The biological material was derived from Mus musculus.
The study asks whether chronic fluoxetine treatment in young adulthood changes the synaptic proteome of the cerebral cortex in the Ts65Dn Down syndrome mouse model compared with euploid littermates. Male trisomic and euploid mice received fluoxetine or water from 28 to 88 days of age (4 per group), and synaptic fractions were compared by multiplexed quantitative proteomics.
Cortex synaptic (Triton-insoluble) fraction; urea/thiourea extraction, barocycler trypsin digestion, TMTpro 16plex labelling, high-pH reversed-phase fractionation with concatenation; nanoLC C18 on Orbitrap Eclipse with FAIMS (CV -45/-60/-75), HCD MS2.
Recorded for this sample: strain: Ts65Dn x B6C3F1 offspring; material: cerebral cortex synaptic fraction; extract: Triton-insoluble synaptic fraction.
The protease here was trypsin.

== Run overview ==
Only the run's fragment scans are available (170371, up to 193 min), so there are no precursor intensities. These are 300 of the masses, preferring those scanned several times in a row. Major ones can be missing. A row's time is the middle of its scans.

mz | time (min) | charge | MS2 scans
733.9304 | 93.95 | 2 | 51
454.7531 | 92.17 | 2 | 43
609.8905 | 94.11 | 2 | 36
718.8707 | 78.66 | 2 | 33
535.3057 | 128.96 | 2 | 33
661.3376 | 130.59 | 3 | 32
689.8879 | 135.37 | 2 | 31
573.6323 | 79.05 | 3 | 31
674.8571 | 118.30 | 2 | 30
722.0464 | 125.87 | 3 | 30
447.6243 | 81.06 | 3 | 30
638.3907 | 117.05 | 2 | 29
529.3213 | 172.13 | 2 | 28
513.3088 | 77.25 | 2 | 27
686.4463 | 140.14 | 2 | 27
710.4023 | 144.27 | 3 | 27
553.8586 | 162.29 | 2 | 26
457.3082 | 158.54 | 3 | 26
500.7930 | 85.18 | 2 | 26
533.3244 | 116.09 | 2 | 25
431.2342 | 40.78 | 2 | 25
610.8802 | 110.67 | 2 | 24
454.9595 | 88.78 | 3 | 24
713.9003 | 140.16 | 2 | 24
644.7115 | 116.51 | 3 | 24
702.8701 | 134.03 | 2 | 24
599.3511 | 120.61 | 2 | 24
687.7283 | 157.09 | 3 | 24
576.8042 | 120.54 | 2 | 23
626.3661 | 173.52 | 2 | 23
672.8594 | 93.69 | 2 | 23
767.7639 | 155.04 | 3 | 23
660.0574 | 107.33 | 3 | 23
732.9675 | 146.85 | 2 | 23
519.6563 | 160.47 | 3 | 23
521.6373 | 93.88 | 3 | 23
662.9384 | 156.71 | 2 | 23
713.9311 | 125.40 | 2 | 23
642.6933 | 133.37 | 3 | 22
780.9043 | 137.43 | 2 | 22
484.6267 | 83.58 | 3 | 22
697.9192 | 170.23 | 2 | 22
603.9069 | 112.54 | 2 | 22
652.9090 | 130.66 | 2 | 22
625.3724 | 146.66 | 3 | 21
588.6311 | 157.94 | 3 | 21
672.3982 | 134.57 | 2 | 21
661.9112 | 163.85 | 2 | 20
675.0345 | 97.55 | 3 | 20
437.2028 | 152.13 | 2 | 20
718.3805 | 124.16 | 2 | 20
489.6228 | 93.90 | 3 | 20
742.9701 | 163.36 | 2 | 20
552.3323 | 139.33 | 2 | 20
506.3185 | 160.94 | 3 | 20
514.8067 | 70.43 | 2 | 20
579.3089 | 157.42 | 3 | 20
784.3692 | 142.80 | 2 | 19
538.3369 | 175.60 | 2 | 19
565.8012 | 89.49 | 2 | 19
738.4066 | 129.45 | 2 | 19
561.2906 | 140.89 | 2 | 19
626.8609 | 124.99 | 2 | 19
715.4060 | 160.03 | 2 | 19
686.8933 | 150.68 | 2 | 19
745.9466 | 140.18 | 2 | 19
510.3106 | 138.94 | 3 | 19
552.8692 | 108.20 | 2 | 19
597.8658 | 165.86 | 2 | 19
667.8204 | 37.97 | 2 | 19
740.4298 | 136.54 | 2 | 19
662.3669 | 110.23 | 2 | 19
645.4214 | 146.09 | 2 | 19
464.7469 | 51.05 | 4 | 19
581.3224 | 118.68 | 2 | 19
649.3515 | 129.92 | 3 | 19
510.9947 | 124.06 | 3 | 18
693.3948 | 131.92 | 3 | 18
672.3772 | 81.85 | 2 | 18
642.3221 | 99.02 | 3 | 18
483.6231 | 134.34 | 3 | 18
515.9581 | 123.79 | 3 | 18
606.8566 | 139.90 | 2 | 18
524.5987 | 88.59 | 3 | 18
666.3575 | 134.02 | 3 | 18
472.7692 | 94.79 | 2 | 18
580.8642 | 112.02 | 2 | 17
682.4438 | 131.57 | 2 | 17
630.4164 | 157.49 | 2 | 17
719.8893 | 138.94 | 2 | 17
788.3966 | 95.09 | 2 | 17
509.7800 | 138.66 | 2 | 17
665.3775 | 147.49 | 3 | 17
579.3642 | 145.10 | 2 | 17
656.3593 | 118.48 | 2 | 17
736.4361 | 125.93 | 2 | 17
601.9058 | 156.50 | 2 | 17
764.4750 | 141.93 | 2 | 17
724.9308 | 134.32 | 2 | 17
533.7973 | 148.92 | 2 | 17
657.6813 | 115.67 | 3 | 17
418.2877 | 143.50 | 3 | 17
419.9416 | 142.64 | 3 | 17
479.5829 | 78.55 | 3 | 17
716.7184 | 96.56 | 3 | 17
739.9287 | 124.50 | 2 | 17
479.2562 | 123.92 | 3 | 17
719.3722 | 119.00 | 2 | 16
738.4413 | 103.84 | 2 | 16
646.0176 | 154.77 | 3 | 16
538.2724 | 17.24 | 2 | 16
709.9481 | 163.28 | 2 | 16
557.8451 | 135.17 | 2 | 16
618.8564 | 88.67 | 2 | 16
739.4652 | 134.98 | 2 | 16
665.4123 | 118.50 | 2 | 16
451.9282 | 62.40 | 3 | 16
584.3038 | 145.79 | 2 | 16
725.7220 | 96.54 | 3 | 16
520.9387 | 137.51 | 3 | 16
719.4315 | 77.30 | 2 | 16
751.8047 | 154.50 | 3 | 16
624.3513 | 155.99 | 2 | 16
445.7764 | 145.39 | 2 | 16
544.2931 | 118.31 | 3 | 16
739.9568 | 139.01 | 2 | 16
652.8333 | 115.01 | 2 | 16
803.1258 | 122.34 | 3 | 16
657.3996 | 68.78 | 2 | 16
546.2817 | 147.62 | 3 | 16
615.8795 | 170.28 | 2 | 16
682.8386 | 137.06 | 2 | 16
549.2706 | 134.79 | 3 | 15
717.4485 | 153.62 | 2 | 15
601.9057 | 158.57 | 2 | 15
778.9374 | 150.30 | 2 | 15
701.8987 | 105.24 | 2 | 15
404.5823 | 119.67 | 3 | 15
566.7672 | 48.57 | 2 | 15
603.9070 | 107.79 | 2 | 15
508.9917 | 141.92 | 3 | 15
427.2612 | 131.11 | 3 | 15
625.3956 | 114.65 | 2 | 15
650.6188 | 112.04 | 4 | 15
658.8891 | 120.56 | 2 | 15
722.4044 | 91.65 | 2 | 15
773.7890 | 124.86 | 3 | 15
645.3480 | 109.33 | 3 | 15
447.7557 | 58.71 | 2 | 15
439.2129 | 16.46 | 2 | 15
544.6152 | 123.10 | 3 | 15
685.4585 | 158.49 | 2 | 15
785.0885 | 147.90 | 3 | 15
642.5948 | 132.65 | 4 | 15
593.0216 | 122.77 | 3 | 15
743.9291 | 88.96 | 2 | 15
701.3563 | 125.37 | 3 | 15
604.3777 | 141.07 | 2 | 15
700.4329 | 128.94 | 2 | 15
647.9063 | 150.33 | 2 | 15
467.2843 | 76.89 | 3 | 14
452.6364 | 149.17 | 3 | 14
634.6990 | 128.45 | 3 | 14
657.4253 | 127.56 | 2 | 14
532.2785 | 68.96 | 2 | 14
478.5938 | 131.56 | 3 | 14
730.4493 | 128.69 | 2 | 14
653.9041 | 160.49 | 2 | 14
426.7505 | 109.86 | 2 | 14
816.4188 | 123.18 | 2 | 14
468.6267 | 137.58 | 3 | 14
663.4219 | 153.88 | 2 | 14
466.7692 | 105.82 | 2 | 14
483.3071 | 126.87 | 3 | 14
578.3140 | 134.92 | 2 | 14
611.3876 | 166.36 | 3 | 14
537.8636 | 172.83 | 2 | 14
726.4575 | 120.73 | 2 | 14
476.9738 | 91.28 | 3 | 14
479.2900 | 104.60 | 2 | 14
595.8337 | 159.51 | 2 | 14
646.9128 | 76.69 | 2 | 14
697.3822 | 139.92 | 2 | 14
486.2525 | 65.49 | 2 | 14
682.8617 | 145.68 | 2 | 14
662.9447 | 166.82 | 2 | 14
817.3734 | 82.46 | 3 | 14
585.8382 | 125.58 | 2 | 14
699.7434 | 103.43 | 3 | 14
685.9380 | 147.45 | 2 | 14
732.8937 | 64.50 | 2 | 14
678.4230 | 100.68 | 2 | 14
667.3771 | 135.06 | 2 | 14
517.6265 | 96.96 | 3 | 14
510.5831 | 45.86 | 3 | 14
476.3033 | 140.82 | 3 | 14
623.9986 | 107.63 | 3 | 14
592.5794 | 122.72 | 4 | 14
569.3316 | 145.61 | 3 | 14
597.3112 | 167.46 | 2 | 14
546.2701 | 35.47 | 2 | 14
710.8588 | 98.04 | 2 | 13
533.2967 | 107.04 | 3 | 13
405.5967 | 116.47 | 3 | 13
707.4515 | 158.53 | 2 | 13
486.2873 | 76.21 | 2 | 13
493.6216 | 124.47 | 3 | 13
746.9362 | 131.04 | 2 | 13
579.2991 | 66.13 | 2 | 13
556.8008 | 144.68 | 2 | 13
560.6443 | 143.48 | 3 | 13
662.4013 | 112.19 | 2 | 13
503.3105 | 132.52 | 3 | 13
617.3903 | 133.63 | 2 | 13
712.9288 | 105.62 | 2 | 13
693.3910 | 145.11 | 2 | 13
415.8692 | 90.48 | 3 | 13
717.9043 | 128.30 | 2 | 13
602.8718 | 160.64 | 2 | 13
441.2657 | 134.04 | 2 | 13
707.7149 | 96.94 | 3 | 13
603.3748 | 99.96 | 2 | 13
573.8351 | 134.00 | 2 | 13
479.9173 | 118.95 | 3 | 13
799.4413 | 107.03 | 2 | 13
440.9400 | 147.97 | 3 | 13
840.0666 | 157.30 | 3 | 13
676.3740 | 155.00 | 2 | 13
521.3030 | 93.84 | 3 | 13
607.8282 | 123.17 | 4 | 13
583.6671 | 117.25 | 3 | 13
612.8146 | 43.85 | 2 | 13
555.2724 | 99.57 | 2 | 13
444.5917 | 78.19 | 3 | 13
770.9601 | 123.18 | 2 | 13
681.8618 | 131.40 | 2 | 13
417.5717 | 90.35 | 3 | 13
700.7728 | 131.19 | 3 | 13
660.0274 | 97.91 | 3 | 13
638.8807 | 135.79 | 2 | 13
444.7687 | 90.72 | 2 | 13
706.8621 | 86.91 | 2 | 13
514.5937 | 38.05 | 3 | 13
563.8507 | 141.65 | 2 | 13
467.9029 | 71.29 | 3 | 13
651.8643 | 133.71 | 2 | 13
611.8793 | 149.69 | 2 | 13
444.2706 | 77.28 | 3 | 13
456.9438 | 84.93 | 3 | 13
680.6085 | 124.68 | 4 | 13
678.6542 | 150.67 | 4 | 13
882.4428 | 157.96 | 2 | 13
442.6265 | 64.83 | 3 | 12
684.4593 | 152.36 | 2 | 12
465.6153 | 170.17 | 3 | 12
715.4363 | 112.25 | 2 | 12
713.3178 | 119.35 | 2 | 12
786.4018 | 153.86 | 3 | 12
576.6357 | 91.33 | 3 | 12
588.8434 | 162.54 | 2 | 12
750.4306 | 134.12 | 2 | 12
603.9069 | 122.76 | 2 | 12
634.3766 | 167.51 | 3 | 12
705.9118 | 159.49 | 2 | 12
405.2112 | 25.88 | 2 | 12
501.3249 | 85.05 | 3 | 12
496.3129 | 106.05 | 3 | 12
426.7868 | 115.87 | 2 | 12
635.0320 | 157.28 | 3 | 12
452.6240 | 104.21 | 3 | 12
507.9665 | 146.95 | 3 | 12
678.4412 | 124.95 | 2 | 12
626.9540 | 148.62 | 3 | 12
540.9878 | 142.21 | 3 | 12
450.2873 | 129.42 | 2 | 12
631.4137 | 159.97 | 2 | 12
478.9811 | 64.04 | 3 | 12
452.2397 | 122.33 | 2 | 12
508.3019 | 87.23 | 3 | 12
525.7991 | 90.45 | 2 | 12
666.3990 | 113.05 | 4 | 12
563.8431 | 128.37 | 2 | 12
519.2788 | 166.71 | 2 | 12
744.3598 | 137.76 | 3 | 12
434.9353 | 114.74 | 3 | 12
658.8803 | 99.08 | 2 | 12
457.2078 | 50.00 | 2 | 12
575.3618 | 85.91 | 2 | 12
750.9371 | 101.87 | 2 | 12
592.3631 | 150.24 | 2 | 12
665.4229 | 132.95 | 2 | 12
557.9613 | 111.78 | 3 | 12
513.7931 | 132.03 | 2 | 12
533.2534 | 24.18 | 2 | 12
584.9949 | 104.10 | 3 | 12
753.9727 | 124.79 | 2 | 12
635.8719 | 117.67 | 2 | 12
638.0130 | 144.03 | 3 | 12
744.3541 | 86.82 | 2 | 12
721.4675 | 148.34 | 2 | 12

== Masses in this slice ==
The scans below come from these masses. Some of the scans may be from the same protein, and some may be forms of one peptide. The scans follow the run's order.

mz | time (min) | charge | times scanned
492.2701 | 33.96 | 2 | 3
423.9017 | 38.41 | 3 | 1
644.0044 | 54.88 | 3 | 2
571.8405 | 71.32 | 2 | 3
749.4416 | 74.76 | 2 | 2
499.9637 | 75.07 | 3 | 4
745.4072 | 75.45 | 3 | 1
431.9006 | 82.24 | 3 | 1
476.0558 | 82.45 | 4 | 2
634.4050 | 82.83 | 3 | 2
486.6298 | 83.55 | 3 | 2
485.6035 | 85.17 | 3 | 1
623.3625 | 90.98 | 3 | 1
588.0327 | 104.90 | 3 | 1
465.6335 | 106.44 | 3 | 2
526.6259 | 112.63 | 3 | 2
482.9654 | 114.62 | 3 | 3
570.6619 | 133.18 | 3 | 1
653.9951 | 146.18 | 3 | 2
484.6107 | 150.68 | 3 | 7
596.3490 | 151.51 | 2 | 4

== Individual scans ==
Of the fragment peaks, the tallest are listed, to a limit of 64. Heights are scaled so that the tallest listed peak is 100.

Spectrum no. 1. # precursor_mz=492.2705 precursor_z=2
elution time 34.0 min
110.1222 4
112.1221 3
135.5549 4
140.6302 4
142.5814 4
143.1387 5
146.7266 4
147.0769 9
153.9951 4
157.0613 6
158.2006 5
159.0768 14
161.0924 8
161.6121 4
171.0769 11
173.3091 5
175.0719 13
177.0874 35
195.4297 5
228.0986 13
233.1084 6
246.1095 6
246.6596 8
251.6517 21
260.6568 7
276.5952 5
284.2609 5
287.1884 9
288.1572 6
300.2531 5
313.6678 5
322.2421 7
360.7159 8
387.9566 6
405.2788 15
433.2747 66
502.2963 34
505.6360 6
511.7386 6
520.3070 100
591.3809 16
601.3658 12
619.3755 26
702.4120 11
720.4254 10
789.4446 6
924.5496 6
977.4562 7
Annotated peaks: 147.0769 -> int SS-CO; 157.0613 -> int SS-H2O; 159.0768 -> y2-H2O; 175.0719 -> int SS; 177.0874 -> y2; 246.1095 -> y3-H2O; 288.1572 -> int SVT; 405.2788 -> a1; 433.2747 -> b1; 502.2963 -> b2-H2O; 520.3070 -> b2; 591.3809 -> a3; 601.3658 -> b3-H2O; 619.3755 -> b3; 702.4120 -> b4-H2O; 720.4254 -> b4; 789.4446 -> b5-H2O
Proposed sequence: [+304.2071]-QSVTSSA (prob. 95%)

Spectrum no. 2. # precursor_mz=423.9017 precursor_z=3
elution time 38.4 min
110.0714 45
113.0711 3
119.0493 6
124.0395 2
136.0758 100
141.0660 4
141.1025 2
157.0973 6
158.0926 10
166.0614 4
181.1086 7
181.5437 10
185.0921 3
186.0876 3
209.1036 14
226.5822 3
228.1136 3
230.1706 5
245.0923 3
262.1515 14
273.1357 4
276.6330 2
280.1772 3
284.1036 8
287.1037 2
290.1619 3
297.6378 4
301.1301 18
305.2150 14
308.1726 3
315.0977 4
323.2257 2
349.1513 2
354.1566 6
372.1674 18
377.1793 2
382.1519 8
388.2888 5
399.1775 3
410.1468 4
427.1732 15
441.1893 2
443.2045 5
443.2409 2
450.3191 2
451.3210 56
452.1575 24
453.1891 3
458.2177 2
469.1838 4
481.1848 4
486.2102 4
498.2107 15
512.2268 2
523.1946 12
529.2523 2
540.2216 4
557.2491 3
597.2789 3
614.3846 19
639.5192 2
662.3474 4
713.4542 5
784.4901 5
Annotated peaks: 110.0714 -> immonium H; 136.0758 -> immonium Y; 158.0926 -> a2; 181.1086 -> int HA-CO; 186.0876 -> b2; 209.1036 -> int HA; 273.1357 -> int YH-CO; 301.1301 -> int YH; 305.2150 -> tag ion; 308.1726 -> int HAV; 349.1513 -> b3; 372.1674 -> int AYH; 443.2045 -> int AYHA; 451.3210 -> y1; 458.2177 -> a4; 469.1838 -> b4-NH3; 486.2102 -> b4; 529.2523 -> a5; 540.2216 -> b5-NH3; 557.2491 -> b5; 614.3846 -> y2; 713.4542 -> y3; 784.4901 -> y4
Proposed sequence: NAYHAVYK[+304.2071] (prob. 99%)

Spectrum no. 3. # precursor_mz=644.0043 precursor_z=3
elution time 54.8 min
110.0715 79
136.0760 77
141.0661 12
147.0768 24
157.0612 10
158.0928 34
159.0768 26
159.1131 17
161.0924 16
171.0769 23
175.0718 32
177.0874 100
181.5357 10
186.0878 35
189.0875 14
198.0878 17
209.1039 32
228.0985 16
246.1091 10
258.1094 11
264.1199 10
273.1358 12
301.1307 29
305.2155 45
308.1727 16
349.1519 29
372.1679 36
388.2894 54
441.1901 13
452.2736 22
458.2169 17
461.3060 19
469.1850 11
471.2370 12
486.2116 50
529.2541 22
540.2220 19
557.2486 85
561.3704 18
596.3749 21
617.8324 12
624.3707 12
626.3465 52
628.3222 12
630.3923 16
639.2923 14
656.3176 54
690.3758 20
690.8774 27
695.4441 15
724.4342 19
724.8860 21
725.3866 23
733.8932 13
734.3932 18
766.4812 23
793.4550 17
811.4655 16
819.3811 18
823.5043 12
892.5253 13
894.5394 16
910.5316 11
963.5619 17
Compared with scan 2, this peptide measures about 660.31 Da heavier. Shared peaks include that scan's b2, b3, b4 and b5.
Annotated peaks: 110.0715 -> immonium H; 136.0760 -> immonium Y; 147.0768 -> int SS-CO; 157.0612 -> int SS-H2O; 158.0928 -> a2; 159.0768 -> y2-H2O; 161.0924 -> int TS-CO; 171.0769 -> int TS-H2O; 175.0718 -> int SS; 177.0874 -> y2; 186.0878 -> b2; 189.0875 -> int TS; 209.1039 -> int HA; 246.1091 -> y3-H2O; 264.1199 -> y3; 273.1358 -> int YH-CO; 301.1307 -> int YH; 305.2155 -> tag ion; 308.1727 -> int HAV; 349.1519 -> b3; 372.1679 -> int AYH; 458.2169 -> a4; 469.1850 -> b4-NH3; 471.2370 -> int YHAV; 486.2116 -> b4; 529.2541 -> a5; 540.2220 -> b5-NH3; 557.2486 -> b5; 561.3704 -> int K[+304.2071]Q; 596.3749 -> int YK[+304.2071]; 617.8324 -> b8-NH3 2+; 626.3465 -> b8 2+; 628.3222 -> a6; 639.2923 -> b6-NH3; 656.3176 -> b6; 690.3758 -> b9 2+; 690.8774 -> b9 2+ isotope; 695.4441 -> int VYK[+304.2071]; 724.4342 -> int YK[+304.2071]Q; 724.8860 -> b10-H2O 2+; 725.3866 -> b10-H2O 2+ isotope; 733.8932 -> b10 2+; 734.3932 -> b10 2+ isotope; 766.4812 -> int AVYK[+304.2071]; 811.4655 -> int YK[+304.2071]QS; 819.3811 -> b7; 823.5043 -> int VYK[+304.2071]Q
Proposed sequence: NAYHAVYK[+304.2071]QSVTSSA (prob. 99%)

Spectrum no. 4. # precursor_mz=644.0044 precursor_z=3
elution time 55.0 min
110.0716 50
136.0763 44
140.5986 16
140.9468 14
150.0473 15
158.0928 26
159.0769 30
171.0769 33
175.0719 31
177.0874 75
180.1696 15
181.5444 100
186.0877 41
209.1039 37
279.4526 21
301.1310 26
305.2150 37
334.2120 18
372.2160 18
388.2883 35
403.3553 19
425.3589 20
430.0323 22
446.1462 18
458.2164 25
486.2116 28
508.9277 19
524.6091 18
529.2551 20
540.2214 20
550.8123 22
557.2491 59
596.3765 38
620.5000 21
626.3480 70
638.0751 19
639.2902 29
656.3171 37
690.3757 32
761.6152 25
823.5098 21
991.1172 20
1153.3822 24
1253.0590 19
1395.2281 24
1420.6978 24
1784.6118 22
Same precursor as scan 3 and at about the same time. Shared peaks include that scan's b2, b4, b5, b6, b8 2+, b9 2+ and y2.
Annotated peaks: 110.0716 -> immonium H; 136.0763 -> immonium Y; 158.0928 -> a2; 159.0769 -> y2-H2O; 177.0874 -> y2; 186.0877 -> b2; 305.2150 -> tag ion; 458.2164 -> a4; 486.2116 -> b4; 529.2551 -> a5; 540.2214 -> b5-NH3; 557.2491 -> b5; 626.3480 -> b8 2+; 639.2902 -> b6-NH3; 656.3171 -> b6; 690.3757 -> b9 2+
Proposed sequence: NAYHAVYK[+304.2071]QSVTSSA (prob. 99%)

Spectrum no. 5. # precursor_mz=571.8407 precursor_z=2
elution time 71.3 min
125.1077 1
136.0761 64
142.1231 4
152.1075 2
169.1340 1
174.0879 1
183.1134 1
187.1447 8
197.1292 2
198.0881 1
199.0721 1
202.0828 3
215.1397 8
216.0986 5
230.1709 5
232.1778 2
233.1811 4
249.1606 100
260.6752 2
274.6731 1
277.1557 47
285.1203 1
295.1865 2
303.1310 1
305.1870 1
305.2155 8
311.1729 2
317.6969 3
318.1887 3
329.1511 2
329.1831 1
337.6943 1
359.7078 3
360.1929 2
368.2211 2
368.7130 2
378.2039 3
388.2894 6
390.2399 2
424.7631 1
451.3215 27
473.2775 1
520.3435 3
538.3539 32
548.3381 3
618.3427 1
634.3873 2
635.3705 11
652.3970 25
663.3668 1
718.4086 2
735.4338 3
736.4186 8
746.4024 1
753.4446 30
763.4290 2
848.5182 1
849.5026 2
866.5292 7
Annotated peaks: 136.0761 -> immonium Y; 174.0879 -> int NS-CO; 187.1447 -> int LT-CO; 197.1292 -> int LT-H2O; 198.0881 -> int TN-H2O; 202.0828 -> int NS; 215.1397 -> int LT; 216.0986 -> int TN; 249.1606 -> a2; 277.1557 -> b2; 285.1203 -> int TNS-H2O; 303.1310 -> int TNS; 305.2155 -> tag ion; 311.1729 -> int LTN-H2O; 329.1831 -> int LTN; 360.1929 -> int YLT-H2O; 368.2211 -> y4-H2O 2+; 368.7130 -> y4-NH3 2+; 378.2039 -> int YLT; 390.2399 -> b3; 424.7631 -> y5-H2O 2+; 451.3215 -> y1; 473.2775 -> b4-H2O; 520.3435 -> y2-H2O; 538.3539 -> y2; 634.3873 -> y3-H2O; 635.3705 -> y3-NH3; 652.3970 -> y3; 735.4338 -> y4-H2O; 736.4186 -> y4-NH3; 753.4446 -> y4; 848.5182 -> y5-H2O; 849.5026 -> y5-NH3; 866.5292 -> y5
Proposed sequence: LYLTNSK[+304.2071] (prob. 99%)

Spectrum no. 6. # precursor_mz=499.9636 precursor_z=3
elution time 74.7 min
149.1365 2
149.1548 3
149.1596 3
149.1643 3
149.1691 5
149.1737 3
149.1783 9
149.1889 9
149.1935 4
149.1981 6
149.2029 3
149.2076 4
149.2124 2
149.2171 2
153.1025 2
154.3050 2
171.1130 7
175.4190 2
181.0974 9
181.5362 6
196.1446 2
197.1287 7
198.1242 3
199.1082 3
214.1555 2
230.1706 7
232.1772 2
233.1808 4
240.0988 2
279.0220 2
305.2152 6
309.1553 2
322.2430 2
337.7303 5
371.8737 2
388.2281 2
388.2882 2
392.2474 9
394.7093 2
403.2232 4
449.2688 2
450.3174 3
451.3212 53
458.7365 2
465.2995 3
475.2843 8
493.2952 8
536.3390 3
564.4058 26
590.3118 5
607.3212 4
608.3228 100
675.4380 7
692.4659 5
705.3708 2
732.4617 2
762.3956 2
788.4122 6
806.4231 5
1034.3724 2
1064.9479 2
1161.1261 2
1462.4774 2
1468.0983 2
Annotated peaks: 171.1130 -> int PT-CO; 181.0974 -> int PT-H2O; 199.1082 -> int PT; 305.2152 -> tag ion; 392.2474 -> b1; 451.3212 -> y1; 465.2995 -> a2; 475.2843 -> b2-H2O; 493.2952 -> b2; 564.4058 -> y2; 590.3118 -> b3-H2O; 608.3228 -> b3; 675.4380 -> y3-NH3; 692.4659 -> y3; 705.3708 -> b4; 788.4122 -> b5-H2O; 806.4231 -> b5
Proposed sequence: [+304.2071]-STDPTQIK[+304.2071] (prob. 99%)

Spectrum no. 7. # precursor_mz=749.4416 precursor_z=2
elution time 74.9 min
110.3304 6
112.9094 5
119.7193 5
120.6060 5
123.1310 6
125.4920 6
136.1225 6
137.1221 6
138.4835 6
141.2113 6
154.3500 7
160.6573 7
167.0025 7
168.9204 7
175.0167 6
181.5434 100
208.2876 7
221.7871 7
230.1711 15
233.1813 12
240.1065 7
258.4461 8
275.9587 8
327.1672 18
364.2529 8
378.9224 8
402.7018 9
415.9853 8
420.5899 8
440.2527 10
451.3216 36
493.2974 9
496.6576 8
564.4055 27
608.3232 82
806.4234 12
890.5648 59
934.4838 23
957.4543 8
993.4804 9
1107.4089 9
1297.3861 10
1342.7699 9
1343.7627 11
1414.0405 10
The same neutral mass as scan 6, at another charge and at about the same time. The peaks in common include that scan's b2, b3, b5, y1 and y2.
Annotated peaks: 327.1672 -> int PTQ; 364.2529 -> a1; 440.2527 -> int PTQI; 451.3216 -> y1; 493.2974 -> b2; 564.4055 -> y2; 608.3232 -> b3; 806.4234 -> b5; 890.5648 -> y5; 934.4838 -> b6
Proposed sequence: [+304.2071]-STDPTQIK[+304.2071] (prob. 99%)

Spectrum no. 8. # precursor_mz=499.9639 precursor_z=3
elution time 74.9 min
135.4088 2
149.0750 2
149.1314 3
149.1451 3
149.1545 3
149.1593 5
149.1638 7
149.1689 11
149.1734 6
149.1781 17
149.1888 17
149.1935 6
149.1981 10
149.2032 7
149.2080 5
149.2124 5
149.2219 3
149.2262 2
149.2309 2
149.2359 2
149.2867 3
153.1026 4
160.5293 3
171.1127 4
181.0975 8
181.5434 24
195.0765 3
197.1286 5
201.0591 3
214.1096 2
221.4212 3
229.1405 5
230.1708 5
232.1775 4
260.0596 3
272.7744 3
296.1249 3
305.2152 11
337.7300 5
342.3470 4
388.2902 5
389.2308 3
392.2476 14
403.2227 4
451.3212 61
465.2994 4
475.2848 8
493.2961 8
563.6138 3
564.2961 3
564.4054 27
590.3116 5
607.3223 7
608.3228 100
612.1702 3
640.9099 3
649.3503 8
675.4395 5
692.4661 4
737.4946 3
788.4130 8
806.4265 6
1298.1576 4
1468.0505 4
Same precursor as scan 6 and at about the same time. Recurring here: scan 6's b1, b2, b3, b5, y1, y2 and y3.
Annotated peaks: 305.2152 -> tag ion; 392.2476 -> b1; 451.3212 -> y1; 465.2994 -> a2; 475.2848 -> b2-H2O; 493.2961 -> b2; 564.4054 -> y2; 590.3116 -> b3-H2O; 608.3228 -> b3; 675.4395 -> y3-NH3; 692.4661 -> y3; 788.4130 -> b5-H2O; 806.4265 -> b5
Proposed sequence: [+304.2071]-STDPTQIK[+304.2071] (prob. 99%)

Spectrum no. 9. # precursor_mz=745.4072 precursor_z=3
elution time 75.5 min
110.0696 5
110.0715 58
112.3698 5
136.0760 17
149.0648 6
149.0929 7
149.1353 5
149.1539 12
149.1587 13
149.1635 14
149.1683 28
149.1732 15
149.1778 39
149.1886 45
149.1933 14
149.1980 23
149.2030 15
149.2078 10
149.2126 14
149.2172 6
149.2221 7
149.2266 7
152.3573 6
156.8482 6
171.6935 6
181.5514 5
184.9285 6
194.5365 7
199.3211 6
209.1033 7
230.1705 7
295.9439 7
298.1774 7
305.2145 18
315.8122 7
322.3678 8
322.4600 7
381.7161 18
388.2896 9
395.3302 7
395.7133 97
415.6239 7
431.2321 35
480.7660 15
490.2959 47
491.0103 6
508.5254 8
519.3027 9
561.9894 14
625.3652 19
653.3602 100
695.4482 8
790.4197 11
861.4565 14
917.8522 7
Relative to scan 4, this peptide measures about 304.21 Da heavier. Moved by the same mass: scan 4's b2 to 490.2959, b4 to 790.4197, b5 to 861.4565.
Annotated peaks: 110.0715 -> immonium H; 136.0760 -> immonium Y; 209.1033 -> int HA; 305.2145 -> tag ion; 395.7133 -> b4 2+; 431.2321 -> b5 2+; 480.7660 -> b6 2+; 490.2959 -> b2; 625.3652 -> a3; 653.3602 -> b3; 695.4482 -> int VYK[+304.2071]; 790.4197 -> b4; 861.4565 -> b5
Proposed sequence: [+304.2071]-NAYHAVYK[+304.2071]QSVTSSA (prob. 50%)

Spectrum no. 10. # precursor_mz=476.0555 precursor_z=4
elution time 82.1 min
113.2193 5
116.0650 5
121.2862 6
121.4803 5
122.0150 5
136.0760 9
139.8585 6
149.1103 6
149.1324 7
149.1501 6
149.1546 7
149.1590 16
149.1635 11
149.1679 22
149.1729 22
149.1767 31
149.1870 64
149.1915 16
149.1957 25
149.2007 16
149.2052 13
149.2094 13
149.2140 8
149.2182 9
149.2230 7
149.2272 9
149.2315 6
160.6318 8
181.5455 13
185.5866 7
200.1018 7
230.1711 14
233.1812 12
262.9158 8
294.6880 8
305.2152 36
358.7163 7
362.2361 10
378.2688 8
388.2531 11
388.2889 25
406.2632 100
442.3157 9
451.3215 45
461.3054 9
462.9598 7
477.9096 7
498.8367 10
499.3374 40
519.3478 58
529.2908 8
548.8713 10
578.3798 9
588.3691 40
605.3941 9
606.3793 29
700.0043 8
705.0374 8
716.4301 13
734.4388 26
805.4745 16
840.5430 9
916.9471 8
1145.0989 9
Annotated peaks: 305.2152 -> tag ion; 378.2688 -> a1; 406.2632 -> b1; 442.3157 -> y2 2+; 451.3215 -> y1; 499.3374 -> y3 2+; 519.3478 -> b2; 548.8713 -> y4 2+; 578.3798 -> a3; 588.3691 -> b3-H2O; 606.3793 -> b3; 716.4301 -> b4-H2O; 734.4388 -> b4; 805.4745 -> b5
Proposed sequence: [+304.2071]-TISQAVNK[+304.2071]K[+304.2071] (prob. 99%)

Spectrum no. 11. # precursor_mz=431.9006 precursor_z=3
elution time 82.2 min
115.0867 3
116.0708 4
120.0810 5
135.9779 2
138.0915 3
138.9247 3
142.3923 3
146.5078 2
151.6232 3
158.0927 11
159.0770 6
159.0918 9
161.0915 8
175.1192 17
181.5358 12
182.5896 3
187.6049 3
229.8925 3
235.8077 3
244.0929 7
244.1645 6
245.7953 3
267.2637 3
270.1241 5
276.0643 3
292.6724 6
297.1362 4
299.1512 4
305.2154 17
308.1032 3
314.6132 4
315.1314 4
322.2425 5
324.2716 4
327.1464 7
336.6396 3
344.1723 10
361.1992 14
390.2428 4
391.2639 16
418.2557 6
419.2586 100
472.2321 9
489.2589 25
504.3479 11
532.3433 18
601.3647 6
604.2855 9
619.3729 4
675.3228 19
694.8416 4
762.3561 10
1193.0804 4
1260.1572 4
Annotated peaks: 158.0927 -> y1-NH3; 159.0770 -> int SA; 159.0918 -> immonium W; 175.1192 -> y1; 244.0929 -> int DQ; 305.2154 -> tag ion; 315.1314 -> int ADQ; 344.1723 -> y2-NH3; 361.1992 -> y2; 391.2639 -> a1; 419.2586 -> b1; 472.2321 -> y3-NH3; 489.2589 -> y3; 504.3479 -> a2; 532.3433 -> b2; 601.3647 -> b3-H2O; 604.2855 -> y4; 619.3729 -> b3; 675.3228 -> y5; 762.3561 -> y6
Proposed sequence: [+304.2071]-NLSADQWR (prob. 99%)

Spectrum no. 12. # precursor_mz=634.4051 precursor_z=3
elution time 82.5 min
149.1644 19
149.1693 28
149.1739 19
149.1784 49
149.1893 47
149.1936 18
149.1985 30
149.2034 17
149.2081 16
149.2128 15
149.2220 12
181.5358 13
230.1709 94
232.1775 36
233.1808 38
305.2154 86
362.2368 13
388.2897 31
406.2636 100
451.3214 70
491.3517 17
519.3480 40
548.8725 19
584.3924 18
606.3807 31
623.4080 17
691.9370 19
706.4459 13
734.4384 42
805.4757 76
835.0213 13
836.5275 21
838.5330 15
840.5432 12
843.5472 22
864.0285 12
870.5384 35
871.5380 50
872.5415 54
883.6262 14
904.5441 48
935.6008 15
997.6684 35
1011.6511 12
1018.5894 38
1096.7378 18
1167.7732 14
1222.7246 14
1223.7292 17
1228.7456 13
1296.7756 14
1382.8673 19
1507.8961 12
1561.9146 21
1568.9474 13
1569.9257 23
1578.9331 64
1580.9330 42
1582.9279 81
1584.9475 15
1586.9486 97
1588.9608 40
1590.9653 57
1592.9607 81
Same neutral mass as scan 10, at another charge and at about the same time. Shared peaks include that scan's b1, b2, b3, b4, b5, y1 and y4 2+.
Annotated peaks: 305.2154 -> tag ion; 406.2636 -> b1; 451.3214 -> y1; 491.3517 -> a2; 519.3480 -> b2; 548.8725 -> y4 2+; 584.3924 -> y5 2+; 606.3807 -> b3; 691.9370 -> y7 2+; 706.4459 -> a4; 734.4384 -> b4; 805.4757 -> b5; 883.6262 -> y2; 904.5441 -> b6; 997.6684 -> y3; 1018.5894 -> b7; 1096.7378 -> y4; 1167.7732 -> y5; 1382.8673 -> y7
Proposed sequence: [+304.2071]-TISQAVNK[+304.2071]K[+304.2071] (prob. 99%)

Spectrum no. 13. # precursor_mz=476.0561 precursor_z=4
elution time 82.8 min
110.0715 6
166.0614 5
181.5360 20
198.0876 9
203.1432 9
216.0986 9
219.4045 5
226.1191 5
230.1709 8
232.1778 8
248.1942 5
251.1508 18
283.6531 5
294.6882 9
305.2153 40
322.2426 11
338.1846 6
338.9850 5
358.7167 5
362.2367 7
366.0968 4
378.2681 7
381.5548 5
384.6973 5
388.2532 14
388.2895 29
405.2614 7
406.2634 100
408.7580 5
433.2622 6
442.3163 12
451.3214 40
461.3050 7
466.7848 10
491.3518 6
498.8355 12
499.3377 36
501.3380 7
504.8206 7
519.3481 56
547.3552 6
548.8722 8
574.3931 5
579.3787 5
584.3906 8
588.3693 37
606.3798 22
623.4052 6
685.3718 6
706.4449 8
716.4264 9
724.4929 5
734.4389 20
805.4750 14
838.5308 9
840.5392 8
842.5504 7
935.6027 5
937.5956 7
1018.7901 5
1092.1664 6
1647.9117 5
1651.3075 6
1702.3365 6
The same neutral mass as scan 12, in a different charge state and at about the same time. Shared peaks include that scan's b1, b2, b3, b4, b5, y1, y4 2+ and y5 2+.
Annotated peaks: 198.0876 -> int SQ-H2O; 216.0986 -> int SQ; 305.2153 -> tag ion; 378.2681 -> a1; 406.2634 -> b1; 442.3163 -> y2 2+; 451.3214 -> y1; 491.3518 -> a2; 499.3377 -> y3 2+; 501.3380 -> b2-H2O; 519.3481 -> b2; 547.3552 -> int NK[+304.2071]; 548.8722 -> y4 2+; 584.3906 -> y5 2+; 588.3693 -> b3-H2O; 606.3798 -> b3; 706.4449 -> a4; 716.4264 -> b4-H2O; 734.4389 -> b4; 805.4750 -> b5
Proposed sequence: [+304.2071]-TISQAVNK[+304.2071]K[+304.2071] (prob. 99%)

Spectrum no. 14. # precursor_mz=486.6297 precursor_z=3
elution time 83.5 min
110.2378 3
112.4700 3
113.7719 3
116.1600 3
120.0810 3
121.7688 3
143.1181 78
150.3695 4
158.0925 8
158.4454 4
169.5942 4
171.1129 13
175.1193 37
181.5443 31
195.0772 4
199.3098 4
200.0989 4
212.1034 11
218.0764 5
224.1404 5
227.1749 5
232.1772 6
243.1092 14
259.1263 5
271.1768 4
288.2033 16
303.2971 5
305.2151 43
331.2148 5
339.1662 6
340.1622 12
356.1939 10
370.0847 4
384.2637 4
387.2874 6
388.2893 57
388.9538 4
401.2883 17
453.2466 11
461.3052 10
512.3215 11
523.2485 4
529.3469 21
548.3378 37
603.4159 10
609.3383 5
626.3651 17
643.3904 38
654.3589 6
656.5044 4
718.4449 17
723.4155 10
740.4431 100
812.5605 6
Annotated peaks: 143.1181 -> a2; 158.0925 -> y1-NH3; 171.1129 -> b2; 175.1193 -> y1; 212.1034 -> int PN; 227.1749 -> int LI; 243.1092 -> int NQ; 271.1768 -> y2-NH3; 288.2033 -> y2; 305.2151 -> tag ion; 340.1622 -> int PNQ; 356.1939 -> int NQL; 384.2637 -> y3-NH3; 401.2883 -> y3; 453.2466 -> int PNQL; 512.3215 -> y4-NH3; 529.3469 -> y4; 548.3378 -> int K[+304.2071]D; 603.4159 -> b3; 626.3651 -> y5-NH3; 643.3904 -> y5; 718.4449 -> b4; 723.4155 -> y6-NH3; 740.4431 -> y6
Proposed sequence: GLK[+304.2071]DPNQLIR (prob. 99%)

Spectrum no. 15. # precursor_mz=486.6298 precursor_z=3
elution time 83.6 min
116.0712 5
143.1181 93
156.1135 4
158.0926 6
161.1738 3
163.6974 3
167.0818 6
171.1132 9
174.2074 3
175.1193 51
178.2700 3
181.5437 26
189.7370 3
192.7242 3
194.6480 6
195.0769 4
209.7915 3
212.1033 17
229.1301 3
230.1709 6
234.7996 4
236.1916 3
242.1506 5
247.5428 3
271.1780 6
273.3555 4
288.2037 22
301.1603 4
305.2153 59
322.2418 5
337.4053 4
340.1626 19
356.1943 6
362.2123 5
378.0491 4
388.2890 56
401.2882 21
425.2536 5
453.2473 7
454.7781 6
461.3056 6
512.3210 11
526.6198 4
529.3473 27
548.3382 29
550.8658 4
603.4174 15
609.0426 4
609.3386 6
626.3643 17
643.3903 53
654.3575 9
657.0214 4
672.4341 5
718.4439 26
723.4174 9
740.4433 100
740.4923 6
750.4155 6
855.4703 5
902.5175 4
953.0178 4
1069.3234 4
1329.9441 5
The same precursor as scan 14 and at about the same time. Shared peaks include scan 14's b3, b4, y1, y2, y3, y4, y5 and y6.
Annotated peaks: 143.1181 -> a2; 158.0926 -> y1-NH3; 171.1132 -> b2; 175.1193 -> y1; 212.1033 -> int PN; 242.1506 -> int QL; 271.1780 -> y2-NH3; 288.2037 -> y2; 305.2153 -> tag ion; 340.1626 -> int PNQ; 356.1943 -> int NQL; 362.2123 -> y6-NH3 2+; 401.2882 -> y3; 453.2473 -> int PNQL; 512.3210 -> y4-NH3; 529.3473 -> y4; 548.3382 -> int K[+304.2071]D; 603.4174 -> b3; 626.3643 -> y5-NH3; 643.3903 -> y5; 718.4439 -> b4; 723.4174 -> y6-NH3; 740.4433 -> y6; 855.4703 -> y7
Proposed sequence: GLK[+304.2071]DPNQLIR (prob. 99%)

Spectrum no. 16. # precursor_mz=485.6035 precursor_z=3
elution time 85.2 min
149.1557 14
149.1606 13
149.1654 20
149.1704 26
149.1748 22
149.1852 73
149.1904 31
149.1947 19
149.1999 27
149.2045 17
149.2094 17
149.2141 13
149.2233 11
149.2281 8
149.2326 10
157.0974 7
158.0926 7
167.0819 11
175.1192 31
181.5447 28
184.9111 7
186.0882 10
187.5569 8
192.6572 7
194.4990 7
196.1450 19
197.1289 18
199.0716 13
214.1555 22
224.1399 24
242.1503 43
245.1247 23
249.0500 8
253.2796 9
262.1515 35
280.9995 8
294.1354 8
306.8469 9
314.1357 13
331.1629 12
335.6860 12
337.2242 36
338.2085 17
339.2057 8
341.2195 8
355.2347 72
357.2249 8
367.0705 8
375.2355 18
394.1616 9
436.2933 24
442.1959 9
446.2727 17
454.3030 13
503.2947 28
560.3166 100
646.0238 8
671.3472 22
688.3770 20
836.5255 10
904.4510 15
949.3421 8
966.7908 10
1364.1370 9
Annotated peaks: 158.0926 -> y1-NH3; 175.1192 -> y1; 186.0882 -> int QG; 197.1289 -> int VP; 214.1555 -> a2; 224.1399 -> b2-H2O; 242.1503 -> b2; 245.1247 -> y2-NH3; 262.1515 -> y2; 314.1357 -> int PSE; 335.6860 -> y7-H2O 2+; 337.2242 -> b3-H2O; 338.2085 -> b3-NH3; 355.2347 -> b3; 357.2249 -> y3-H2O; 375.2355 -> y3; 436.2933 -> b4-H2O; 442.1959 -> int PSEQ; 446.2727 -> y4; 454.3030 -> b4; 503.2947 -> y5; 560.3166 -> y6; 671.3472 -> y7-NH3; 688.3770 -> y7; 904.4510 -> y9
Proposed sequence: QLIVPSEQGGALSR (prob. 99%)

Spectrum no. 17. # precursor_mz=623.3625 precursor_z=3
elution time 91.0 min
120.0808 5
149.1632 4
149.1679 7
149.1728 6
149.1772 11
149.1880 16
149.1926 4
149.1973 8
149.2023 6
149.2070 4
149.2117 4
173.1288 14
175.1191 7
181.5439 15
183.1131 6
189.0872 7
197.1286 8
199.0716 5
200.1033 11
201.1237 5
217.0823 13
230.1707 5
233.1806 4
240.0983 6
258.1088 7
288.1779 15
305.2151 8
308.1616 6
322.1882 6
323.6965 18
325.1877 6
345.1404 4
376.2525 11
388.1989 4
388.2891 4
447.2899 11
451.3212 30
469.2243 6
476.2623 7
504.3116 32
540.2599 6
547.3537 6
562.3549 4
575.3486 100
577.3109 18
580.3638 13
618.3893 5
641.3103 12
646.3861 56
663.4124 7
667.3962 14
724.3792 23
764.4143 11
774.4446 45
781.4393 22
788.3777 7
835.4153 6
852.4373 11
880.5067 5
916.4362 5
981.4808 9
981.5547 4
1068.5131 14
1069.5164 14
Annotated peaks: 173.1288 -> int TV-CO; 183.1131 -> int TV-H2O; 189.0872 -> int SE-CO; 199.0716 -> int SE-H2O; 200.1033 -> int AQ; 201.1237 -> int TV; 217.0823 -> int SE; 305.2151 -> tag ion; 376.2525 -> b1; 447.2899 -> b2; 451.3212 -> y1; 504.3116 -> b3; 547.3537 -> a4; 562.3549 -> y2-H2O; 575.3486 -> b4; 580.3638 -> y2; 618.3893 -> a5; 646.3861 -> b5; 667.3962 -> y3; 764.4143 -> y4-NH3; 774.4446 -> b6; 781.4393 -> y4; 880.5067 -> y5; 981.5547 -> y6
Proposed sequence: [+304.2071]-AAGAAQLTVNSEK[+304.2071] (prob. 99%)

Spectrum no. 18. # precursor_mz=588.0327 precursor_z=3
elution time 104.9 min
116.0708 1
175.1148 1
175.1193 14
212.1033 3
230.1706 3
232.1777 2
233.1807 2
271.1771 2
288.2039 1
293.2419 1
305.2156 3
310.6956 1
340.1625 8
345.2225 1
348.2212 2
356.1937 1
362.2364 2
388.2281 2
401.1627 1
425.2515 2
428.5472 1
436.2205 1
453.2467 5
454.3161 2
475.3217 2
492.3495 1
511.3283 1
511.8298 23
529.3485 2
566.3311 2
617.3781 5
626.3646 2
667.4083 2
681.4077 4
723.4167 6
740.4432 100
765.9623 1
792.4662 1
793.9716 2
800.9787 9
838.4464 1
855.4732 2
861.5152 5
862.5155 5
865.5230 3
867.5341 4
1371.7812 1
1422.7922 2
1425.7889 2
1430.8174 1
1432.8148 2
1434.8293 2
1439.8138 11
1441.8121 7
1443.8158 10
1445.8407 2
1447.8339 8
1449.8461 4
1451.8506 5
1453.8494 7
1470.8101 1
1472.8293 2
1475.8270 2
Compared with scan 15, the neutral mass is about 304.21 Da heavier. Recurring here: that scan's y1, y2, y4, y6 and y7. Shifted by that mass: that scan's b2 to 475.3217.
Annotated peaks: 175.1193 -> y1; 212.1033 -> int PN; 271.1771 -> y2-NH3; 288.2039 -> y2; 305.2156 -> tag ion; 340.1625 -> int PNQ; 356.1937 -> int NQL; 362.2364 -> b1; 453.2467 -> int PNQL; 454.3161 -> b3 2+; 475.3217 -> b2; 511.8298 -> b4 2+; 529.3485 -> y4; 566.3311 -> int PNQLI; 617.3781 -> b6 2+; 626.3646 -> y5-NH3; 681.4077 -> b7 2+; 723.4167 -> y6-NH3; 740.4432 -> y6; 838.4464 -> y7-NH3; 855.4732 -> y7
Proposed sequence: [+304.2071]-GLK[+304.2071]DPNQLIR (prob. 99%)

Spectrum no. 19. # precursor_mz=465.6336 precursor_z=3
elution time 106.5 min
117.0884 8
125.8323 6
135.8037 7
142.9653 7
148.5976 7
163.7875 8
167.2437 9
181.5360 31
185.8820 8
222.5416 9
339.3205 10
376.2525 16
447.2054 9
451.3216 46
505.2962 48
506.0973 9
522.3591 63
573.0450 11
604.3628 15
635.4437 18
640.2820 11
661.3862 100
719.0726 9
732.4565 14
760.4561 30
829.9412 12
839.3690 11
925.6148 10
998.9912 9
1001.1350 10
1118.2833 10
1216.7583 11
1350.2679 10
Annotated peaks: 376.2525 -> b1; 451.3216 -> y1; 505.2962 -> b2; 522.3591 -> y2; 604.3628 -> b3; 635.4437 -> y3; 661.3862 -> b4; 732.4565 -> a5; 760.4561 -> b5
Proposed sequence: [+304.2071]-AEVGVIAK[+304.2071] (prob. 99%)

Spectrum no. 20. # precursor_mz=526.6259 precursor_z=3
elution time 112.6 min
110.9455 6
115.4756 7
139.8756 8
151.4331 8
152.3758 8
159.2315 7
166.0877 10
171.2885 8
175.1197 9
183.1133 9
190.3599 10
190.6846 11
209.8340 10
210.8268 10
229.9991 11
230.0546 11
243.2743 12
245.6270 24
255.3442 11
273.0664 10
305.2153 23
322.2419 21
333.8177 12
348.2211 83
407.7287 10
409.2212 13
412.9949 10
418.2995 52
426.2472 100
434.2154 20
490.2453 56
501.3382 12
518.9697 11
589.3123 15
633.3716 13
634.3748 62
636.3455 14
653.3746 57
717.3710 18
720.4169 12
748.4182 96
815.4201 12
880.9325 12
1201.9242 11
Annotated peaks: 175.1197 -> y1; 245.6270 -> y4 2+; 305.2153 -> tag ion; 418.2995 -> b1; 426.2472 -> y4-CH4SO; 490.2453 -> y4; 501.3382 -> b2-H2O; 589.3123 -> y5; 634.3748 -> b3; 653.3746 -> y6-CH4SO; 717.3710 -> y6; 748.4182 -> b4
Proposed sequence: [+304.2071]-LTDNIQVPM[+15.9949]AR (prob. 99%)

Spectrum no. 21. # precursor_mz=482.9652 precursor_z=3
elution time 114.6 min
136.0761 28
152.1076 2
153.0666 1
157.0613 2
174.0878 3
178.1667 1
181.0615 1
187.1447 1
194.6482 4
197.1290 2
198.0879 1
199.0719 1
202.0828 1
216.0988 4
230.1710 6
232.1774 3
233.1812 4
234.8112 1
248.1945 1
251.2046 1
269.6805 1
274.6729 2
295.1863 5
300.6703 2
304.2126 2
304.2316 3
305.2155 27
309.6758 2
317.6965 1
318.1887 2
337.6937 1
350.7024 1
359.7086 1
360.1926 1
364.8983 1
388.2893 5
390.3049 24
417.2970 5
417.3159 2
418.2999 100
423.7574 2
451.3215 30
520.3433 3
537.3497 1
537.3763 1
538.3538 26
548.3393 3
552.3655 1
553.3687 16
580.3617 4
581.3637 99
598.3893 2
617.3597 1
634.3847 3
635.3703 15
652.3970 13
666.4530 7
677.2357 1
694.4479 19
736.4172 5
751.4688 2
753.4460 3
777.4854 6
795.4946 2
Compared with scan 5, this peptide measures about 304.21 Da heavier. The peaks in common include scan 5's y1, y2, y3 and y4. Moved by the same mass: scan 5's b2 to 581.3637, b3 to 694.4479.
Annotated peaks: 136.0761 -> immonium Y; 174.0878 -> int NS-CO; 198.0879 -> int TN-H2O; 202.0828 -> int NS; 216.0988 -> int TN; 269.6805 -> y2 2+; 305.2155 -> tag ion; 317.6965 -> y3-H2O 2+; 318.1887 -> y3-NH3 2+; 390.3049 -> a1; 418.2999 -> b1; 451.3215 -> y1; 520.3433 -> y2-H2O; 538.3538 -> y2; 553.3687 -> a2; 581.3637 -> b2; 634.3847 -> y3-H2O; 635.3703 -> y3-NH3; 652.3970 -> y3; 666.4530 -> a3; 694.4479 -> b3; 736.4172 -> y4-NH3; 753.4460 -> y4; 777.4854 -> b4-H2O; 795.4946 -> b4
Proposed sequence: [+304.2071]-LYLTNSK[+304.2071] (prob. 99%)

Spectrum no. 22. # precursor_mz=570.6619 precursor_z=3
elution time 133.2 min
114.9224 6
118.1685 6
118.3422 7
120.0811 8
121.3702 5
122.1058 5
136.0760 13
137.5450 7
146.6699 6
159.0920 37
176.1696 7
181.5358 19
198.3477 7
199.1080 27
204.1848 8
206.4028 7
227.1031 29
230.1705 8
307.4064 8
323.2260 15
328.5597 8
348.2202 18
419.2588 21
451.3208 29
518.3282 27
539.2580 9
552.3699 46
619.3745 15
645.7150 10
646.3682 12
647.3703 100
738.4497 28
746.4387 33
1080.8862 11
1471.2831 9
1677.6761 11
Annotated peaks: 159.0920 -> immonium W; 199.1080 -> int PE-CO; 227.1031 -> int PE; 419.2588 -> b1; 451.3208 -> y1; 518.3282 -> b2; 552.3699 -> y2; 619.3745 -> a3; 646.3682 -> y8 2+; 647.3703 -> b3; 738.4497 -> y3; 746.4387 -> b4
Proposed sequence: [+304.2071]-NVEVPEWTK[+304.2071] (prob. 99%)

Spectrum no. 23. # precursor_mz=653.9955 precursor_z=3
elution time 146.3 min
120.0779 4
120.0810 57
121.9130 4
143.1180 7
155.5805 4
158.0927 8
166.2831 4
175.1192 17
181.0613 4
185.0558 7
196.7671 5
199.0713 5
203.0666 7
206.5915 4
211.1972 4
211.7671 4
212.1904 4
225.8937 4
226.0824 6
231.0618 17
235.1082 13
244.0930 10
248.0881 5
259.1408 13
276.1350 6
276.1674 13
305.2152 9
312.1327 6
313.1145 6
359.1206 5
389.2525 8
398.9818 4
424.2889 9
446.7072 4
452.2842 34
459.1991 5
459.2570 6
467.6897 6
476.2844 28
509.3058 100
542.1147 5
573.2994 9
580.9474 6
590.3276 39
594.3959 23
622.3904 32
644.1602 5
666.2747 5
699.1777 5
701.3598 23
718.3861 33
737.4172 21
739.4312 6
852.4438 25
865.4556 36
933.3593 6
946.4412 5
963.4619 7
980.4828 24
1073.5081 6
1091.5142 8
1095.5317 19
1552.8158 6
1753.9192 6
Annotated peaks: 120.0810 -> immonium F; 158.0927 -> y1-NH3; 175.1192 -> y1; 203.0666 -> int DD-CO; 231.0618 -> int DD; 244.0930 -> int DQ; 259.1408 -> y2-NH3; 276.1350 -> int FQ; 276.1674 -> y2; 305.2152 -> tag ion; 359.1206 -> int DDQ; 389.2525 -> y3; 424.2889 -> a1; 452.2842 -> b1; 459.2570 -> y4-NH3; 476.2844 -> y4; 509.3058 -> b2; 573.2994 -> y5-NH3; 590.3276 -> y5; 594.3959 -> a3; 622.3904 -> b3; 701.3598 -> y6-NH3; 718.3861 -> y6; 737.4172 -> b4; 852.4438 -> b5; 865.4556 -> y7; 1091.5142 -> y9-NH3; 1095.5317 -> b7
Proposed sequence: [+304.2071]-FGIDDQDFQNSLTR (prob. 99%)

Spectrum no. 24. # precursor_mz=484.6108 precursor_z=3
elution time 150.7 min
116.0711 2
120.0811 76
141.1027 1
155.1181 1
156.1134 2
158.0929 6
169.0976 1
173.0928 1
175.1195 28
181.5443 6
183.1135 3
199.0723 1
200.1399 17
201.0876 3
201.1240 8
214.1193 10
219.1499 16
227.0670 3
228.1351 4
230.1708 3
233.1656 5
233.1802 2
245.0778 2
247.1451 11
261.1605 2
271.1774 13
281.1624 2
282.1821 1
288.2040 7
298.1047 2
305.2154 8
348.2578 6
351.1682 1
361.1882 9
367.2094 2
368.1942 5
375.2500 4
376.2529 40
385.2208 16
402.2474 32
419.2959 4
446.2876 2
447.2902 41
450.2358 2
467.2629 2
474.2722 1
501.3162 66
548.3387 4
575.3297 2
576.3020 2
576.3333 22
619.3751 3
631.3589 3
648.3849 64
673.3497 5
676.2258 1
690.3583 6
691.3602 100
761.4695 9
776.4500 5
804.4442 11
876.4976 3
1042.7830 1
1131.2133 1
Annotated peaks: 120.0811 -> immonium F; 158.0929 -> y1-NH3; 173.0928 -> int AE-CO; 175.1195 -> y1; 200.1399 -> int NI-CO; 201.0876 -> int AE; 214.1193 -> int VN; 219.1499 -> int FV-CO; 227.0670 -> int ED-H2O; 228.1351 -> int NI; 233.1656 -> int LF-CO; 245.0778 -> int ED; 247.1451 -> int FV; 261.1605 -> int LF; 271.1774 -> y2-NH3; 288.2040 -> y2; 305.2154 -> tag ion; 348.2578 -> a1; 361.1882 -> int FVN; 376.2529 -> b1; 385.2208 -> y3-NH3; 402.2474 -> y3; 419.2959 -> a2; 447.2902 -> b2; 474.2722 -> int LFVN; 501.3162 -> y4; 548.3387 -> a3; 576.3333 -> b3; 631.3589 -> y5-NH3; 648.3849 -> y5; 673.3497 -> b4-H2O; 691.3602 -> b4; 761.4695 -> y6; 776.4500 -> a5; 804.4442 -> b5; 876.4976 -> y7
Proposed sequence: [+304.2071]-AAEDLFVNIR (prob. 99%)

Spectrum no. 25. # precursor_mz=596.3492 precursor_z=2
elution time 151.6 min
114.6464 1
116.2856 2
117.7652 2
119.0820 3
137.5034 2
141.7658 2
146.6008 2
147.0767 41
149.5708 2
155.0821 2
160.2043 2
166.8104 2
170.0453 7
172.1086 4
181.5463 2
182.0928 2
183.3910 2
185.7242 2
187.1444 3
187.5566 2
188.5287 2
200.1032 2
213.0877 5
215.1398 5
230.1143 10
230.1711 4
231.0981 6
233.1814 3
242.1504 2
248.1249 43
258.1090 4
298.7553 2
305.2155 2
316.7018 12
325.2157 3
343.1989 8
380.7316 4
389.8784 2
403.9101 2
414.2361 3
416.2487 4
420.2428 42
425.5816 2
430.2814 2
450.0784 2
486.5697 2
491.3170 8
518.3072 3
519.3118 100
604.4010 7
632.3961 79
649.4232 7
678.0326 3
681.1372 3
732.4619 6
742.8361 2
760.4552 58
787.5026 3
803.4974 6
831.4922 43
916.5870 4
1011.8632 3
Annotated peaks: 147.0767 -> y1; 172.1086 -> int QA-CO; 187.1444 -> int LT-CO; 200.1032 -> int QA; 215.1398 -> int LT; 230.1143 -> y2-H2O; 231.0981 -> y2-NH3; 242.1504 -> int IQ; 248.1249 -> y2; 305.2155 -> tag ion; 343.1989 -> y3-H2O; 414.2361 -> y4-H2O; 420.2428 -> b1; 491.3170 -> a2; 519.3118 -> b2; 604.4010 -> a3; 632.3961 -> b3; 732.4619 -> a4; 760.4552 -> b4; 803.4974 -> a5; 831.4922 -> b5
Proposed sequence: [+304.2071]-DVIQALTQ (prob. 99%)

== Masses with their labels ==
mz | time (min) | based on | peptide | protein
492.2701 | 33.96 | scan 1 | [+304.2071]-QSVTSSA | Nckap1
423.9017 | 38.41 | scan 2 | NAYHAVYK[+304.2071] | Nckap1
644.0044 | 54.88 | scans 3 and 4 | NAYHAVYK[+304.2071]QSVTSSA | Nckap1
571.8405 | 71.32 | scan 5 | LYLTNSK[+304.2071] | Ap3b2 (or a close relative)
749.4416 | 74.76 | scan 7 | [+304.2071]-STDPTQIK[+304.2071] | Ap3b2
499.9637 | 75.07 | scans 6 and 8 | [+304.2071]-STDPTQIK[+304.2071] | Ap3b2
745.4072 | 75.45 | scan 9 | [+304.2071]-NAYHAVYK[+304.2071]QSVTSSA (uncertain) | Nckap1, if the peptide is right
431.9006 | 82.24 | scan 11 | [+304.2071]-NLSADQWR | Nckap1
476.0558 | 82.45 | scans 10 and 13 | [+304.2071]-TISQAVNK[+304.2071]K[+304.2071] | Nckap1
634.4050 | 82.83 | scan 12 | [+304.2071]-TISQAVNK[+304.2071]K[+304.2071] | Nckap1
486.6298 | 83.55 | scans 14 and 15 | GLK[+304.2071]DPNQLIR | Ap3b2
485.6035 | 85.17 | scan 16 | QLIVPSEQGGALSR | Ap3b2
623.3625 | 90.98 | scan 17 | [+304.2071]-AAGAAQLTVNSEK[+304.2071] | Ap3b2
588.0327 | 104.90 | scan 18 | [+304.2071]-GLK[+304.2071]DPNQLIR | Ap3b2
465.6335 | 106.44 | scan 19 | [+304.2071]-AEVGVIAK[+304.2071] | Ap3b2
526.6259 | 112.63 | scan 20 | [+304.2071]-LTDNIQVPM[+15.9949]AR | Ap3b2
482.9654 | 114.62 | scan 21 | [+304.2071]-LYLTNSK[+304.2071] | Ap3b2 (or a close relative)
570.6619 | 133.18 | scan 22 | [+304.2071]-NVEVPEWTK[+304.2071] | Ap3b2
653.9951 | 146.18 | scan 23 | [+304.2071]-FGIDDQDFQNSLTR | Pip4k2a
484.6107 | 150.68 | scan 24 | [+304.2071]-AAEDLFVNIR | Nckap1
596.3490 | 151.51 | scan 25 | [+304.2071]-DVIQALTQ | Ap3b2

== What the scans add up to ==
- Scans 1, 2, 3, 4, 10, 11, 12, 13 and 24: 6 peptides of Nck-associated protein 1 (Nckap1, P28660). These scans cover residues 218-225, 306-315, 636-644 and 1114-1128 of its 1128 residues. Scan 9 may belong here too.
- Scans 5, 6, 7, 8, 14, 15, 16, 17, 18, 19, 20, 21, 22 and 25: 9 peptides of AP-3 complex subunit beta-2 (Ap3b2, Q9JME5). These scans cover residues 118-127, 335-342, 384-391, 491-501, 548-554, 584-597, 655-663, 1053-1065 and 1075-1082 of its 1082 residues. 1 of the peptides could also come from a close relative.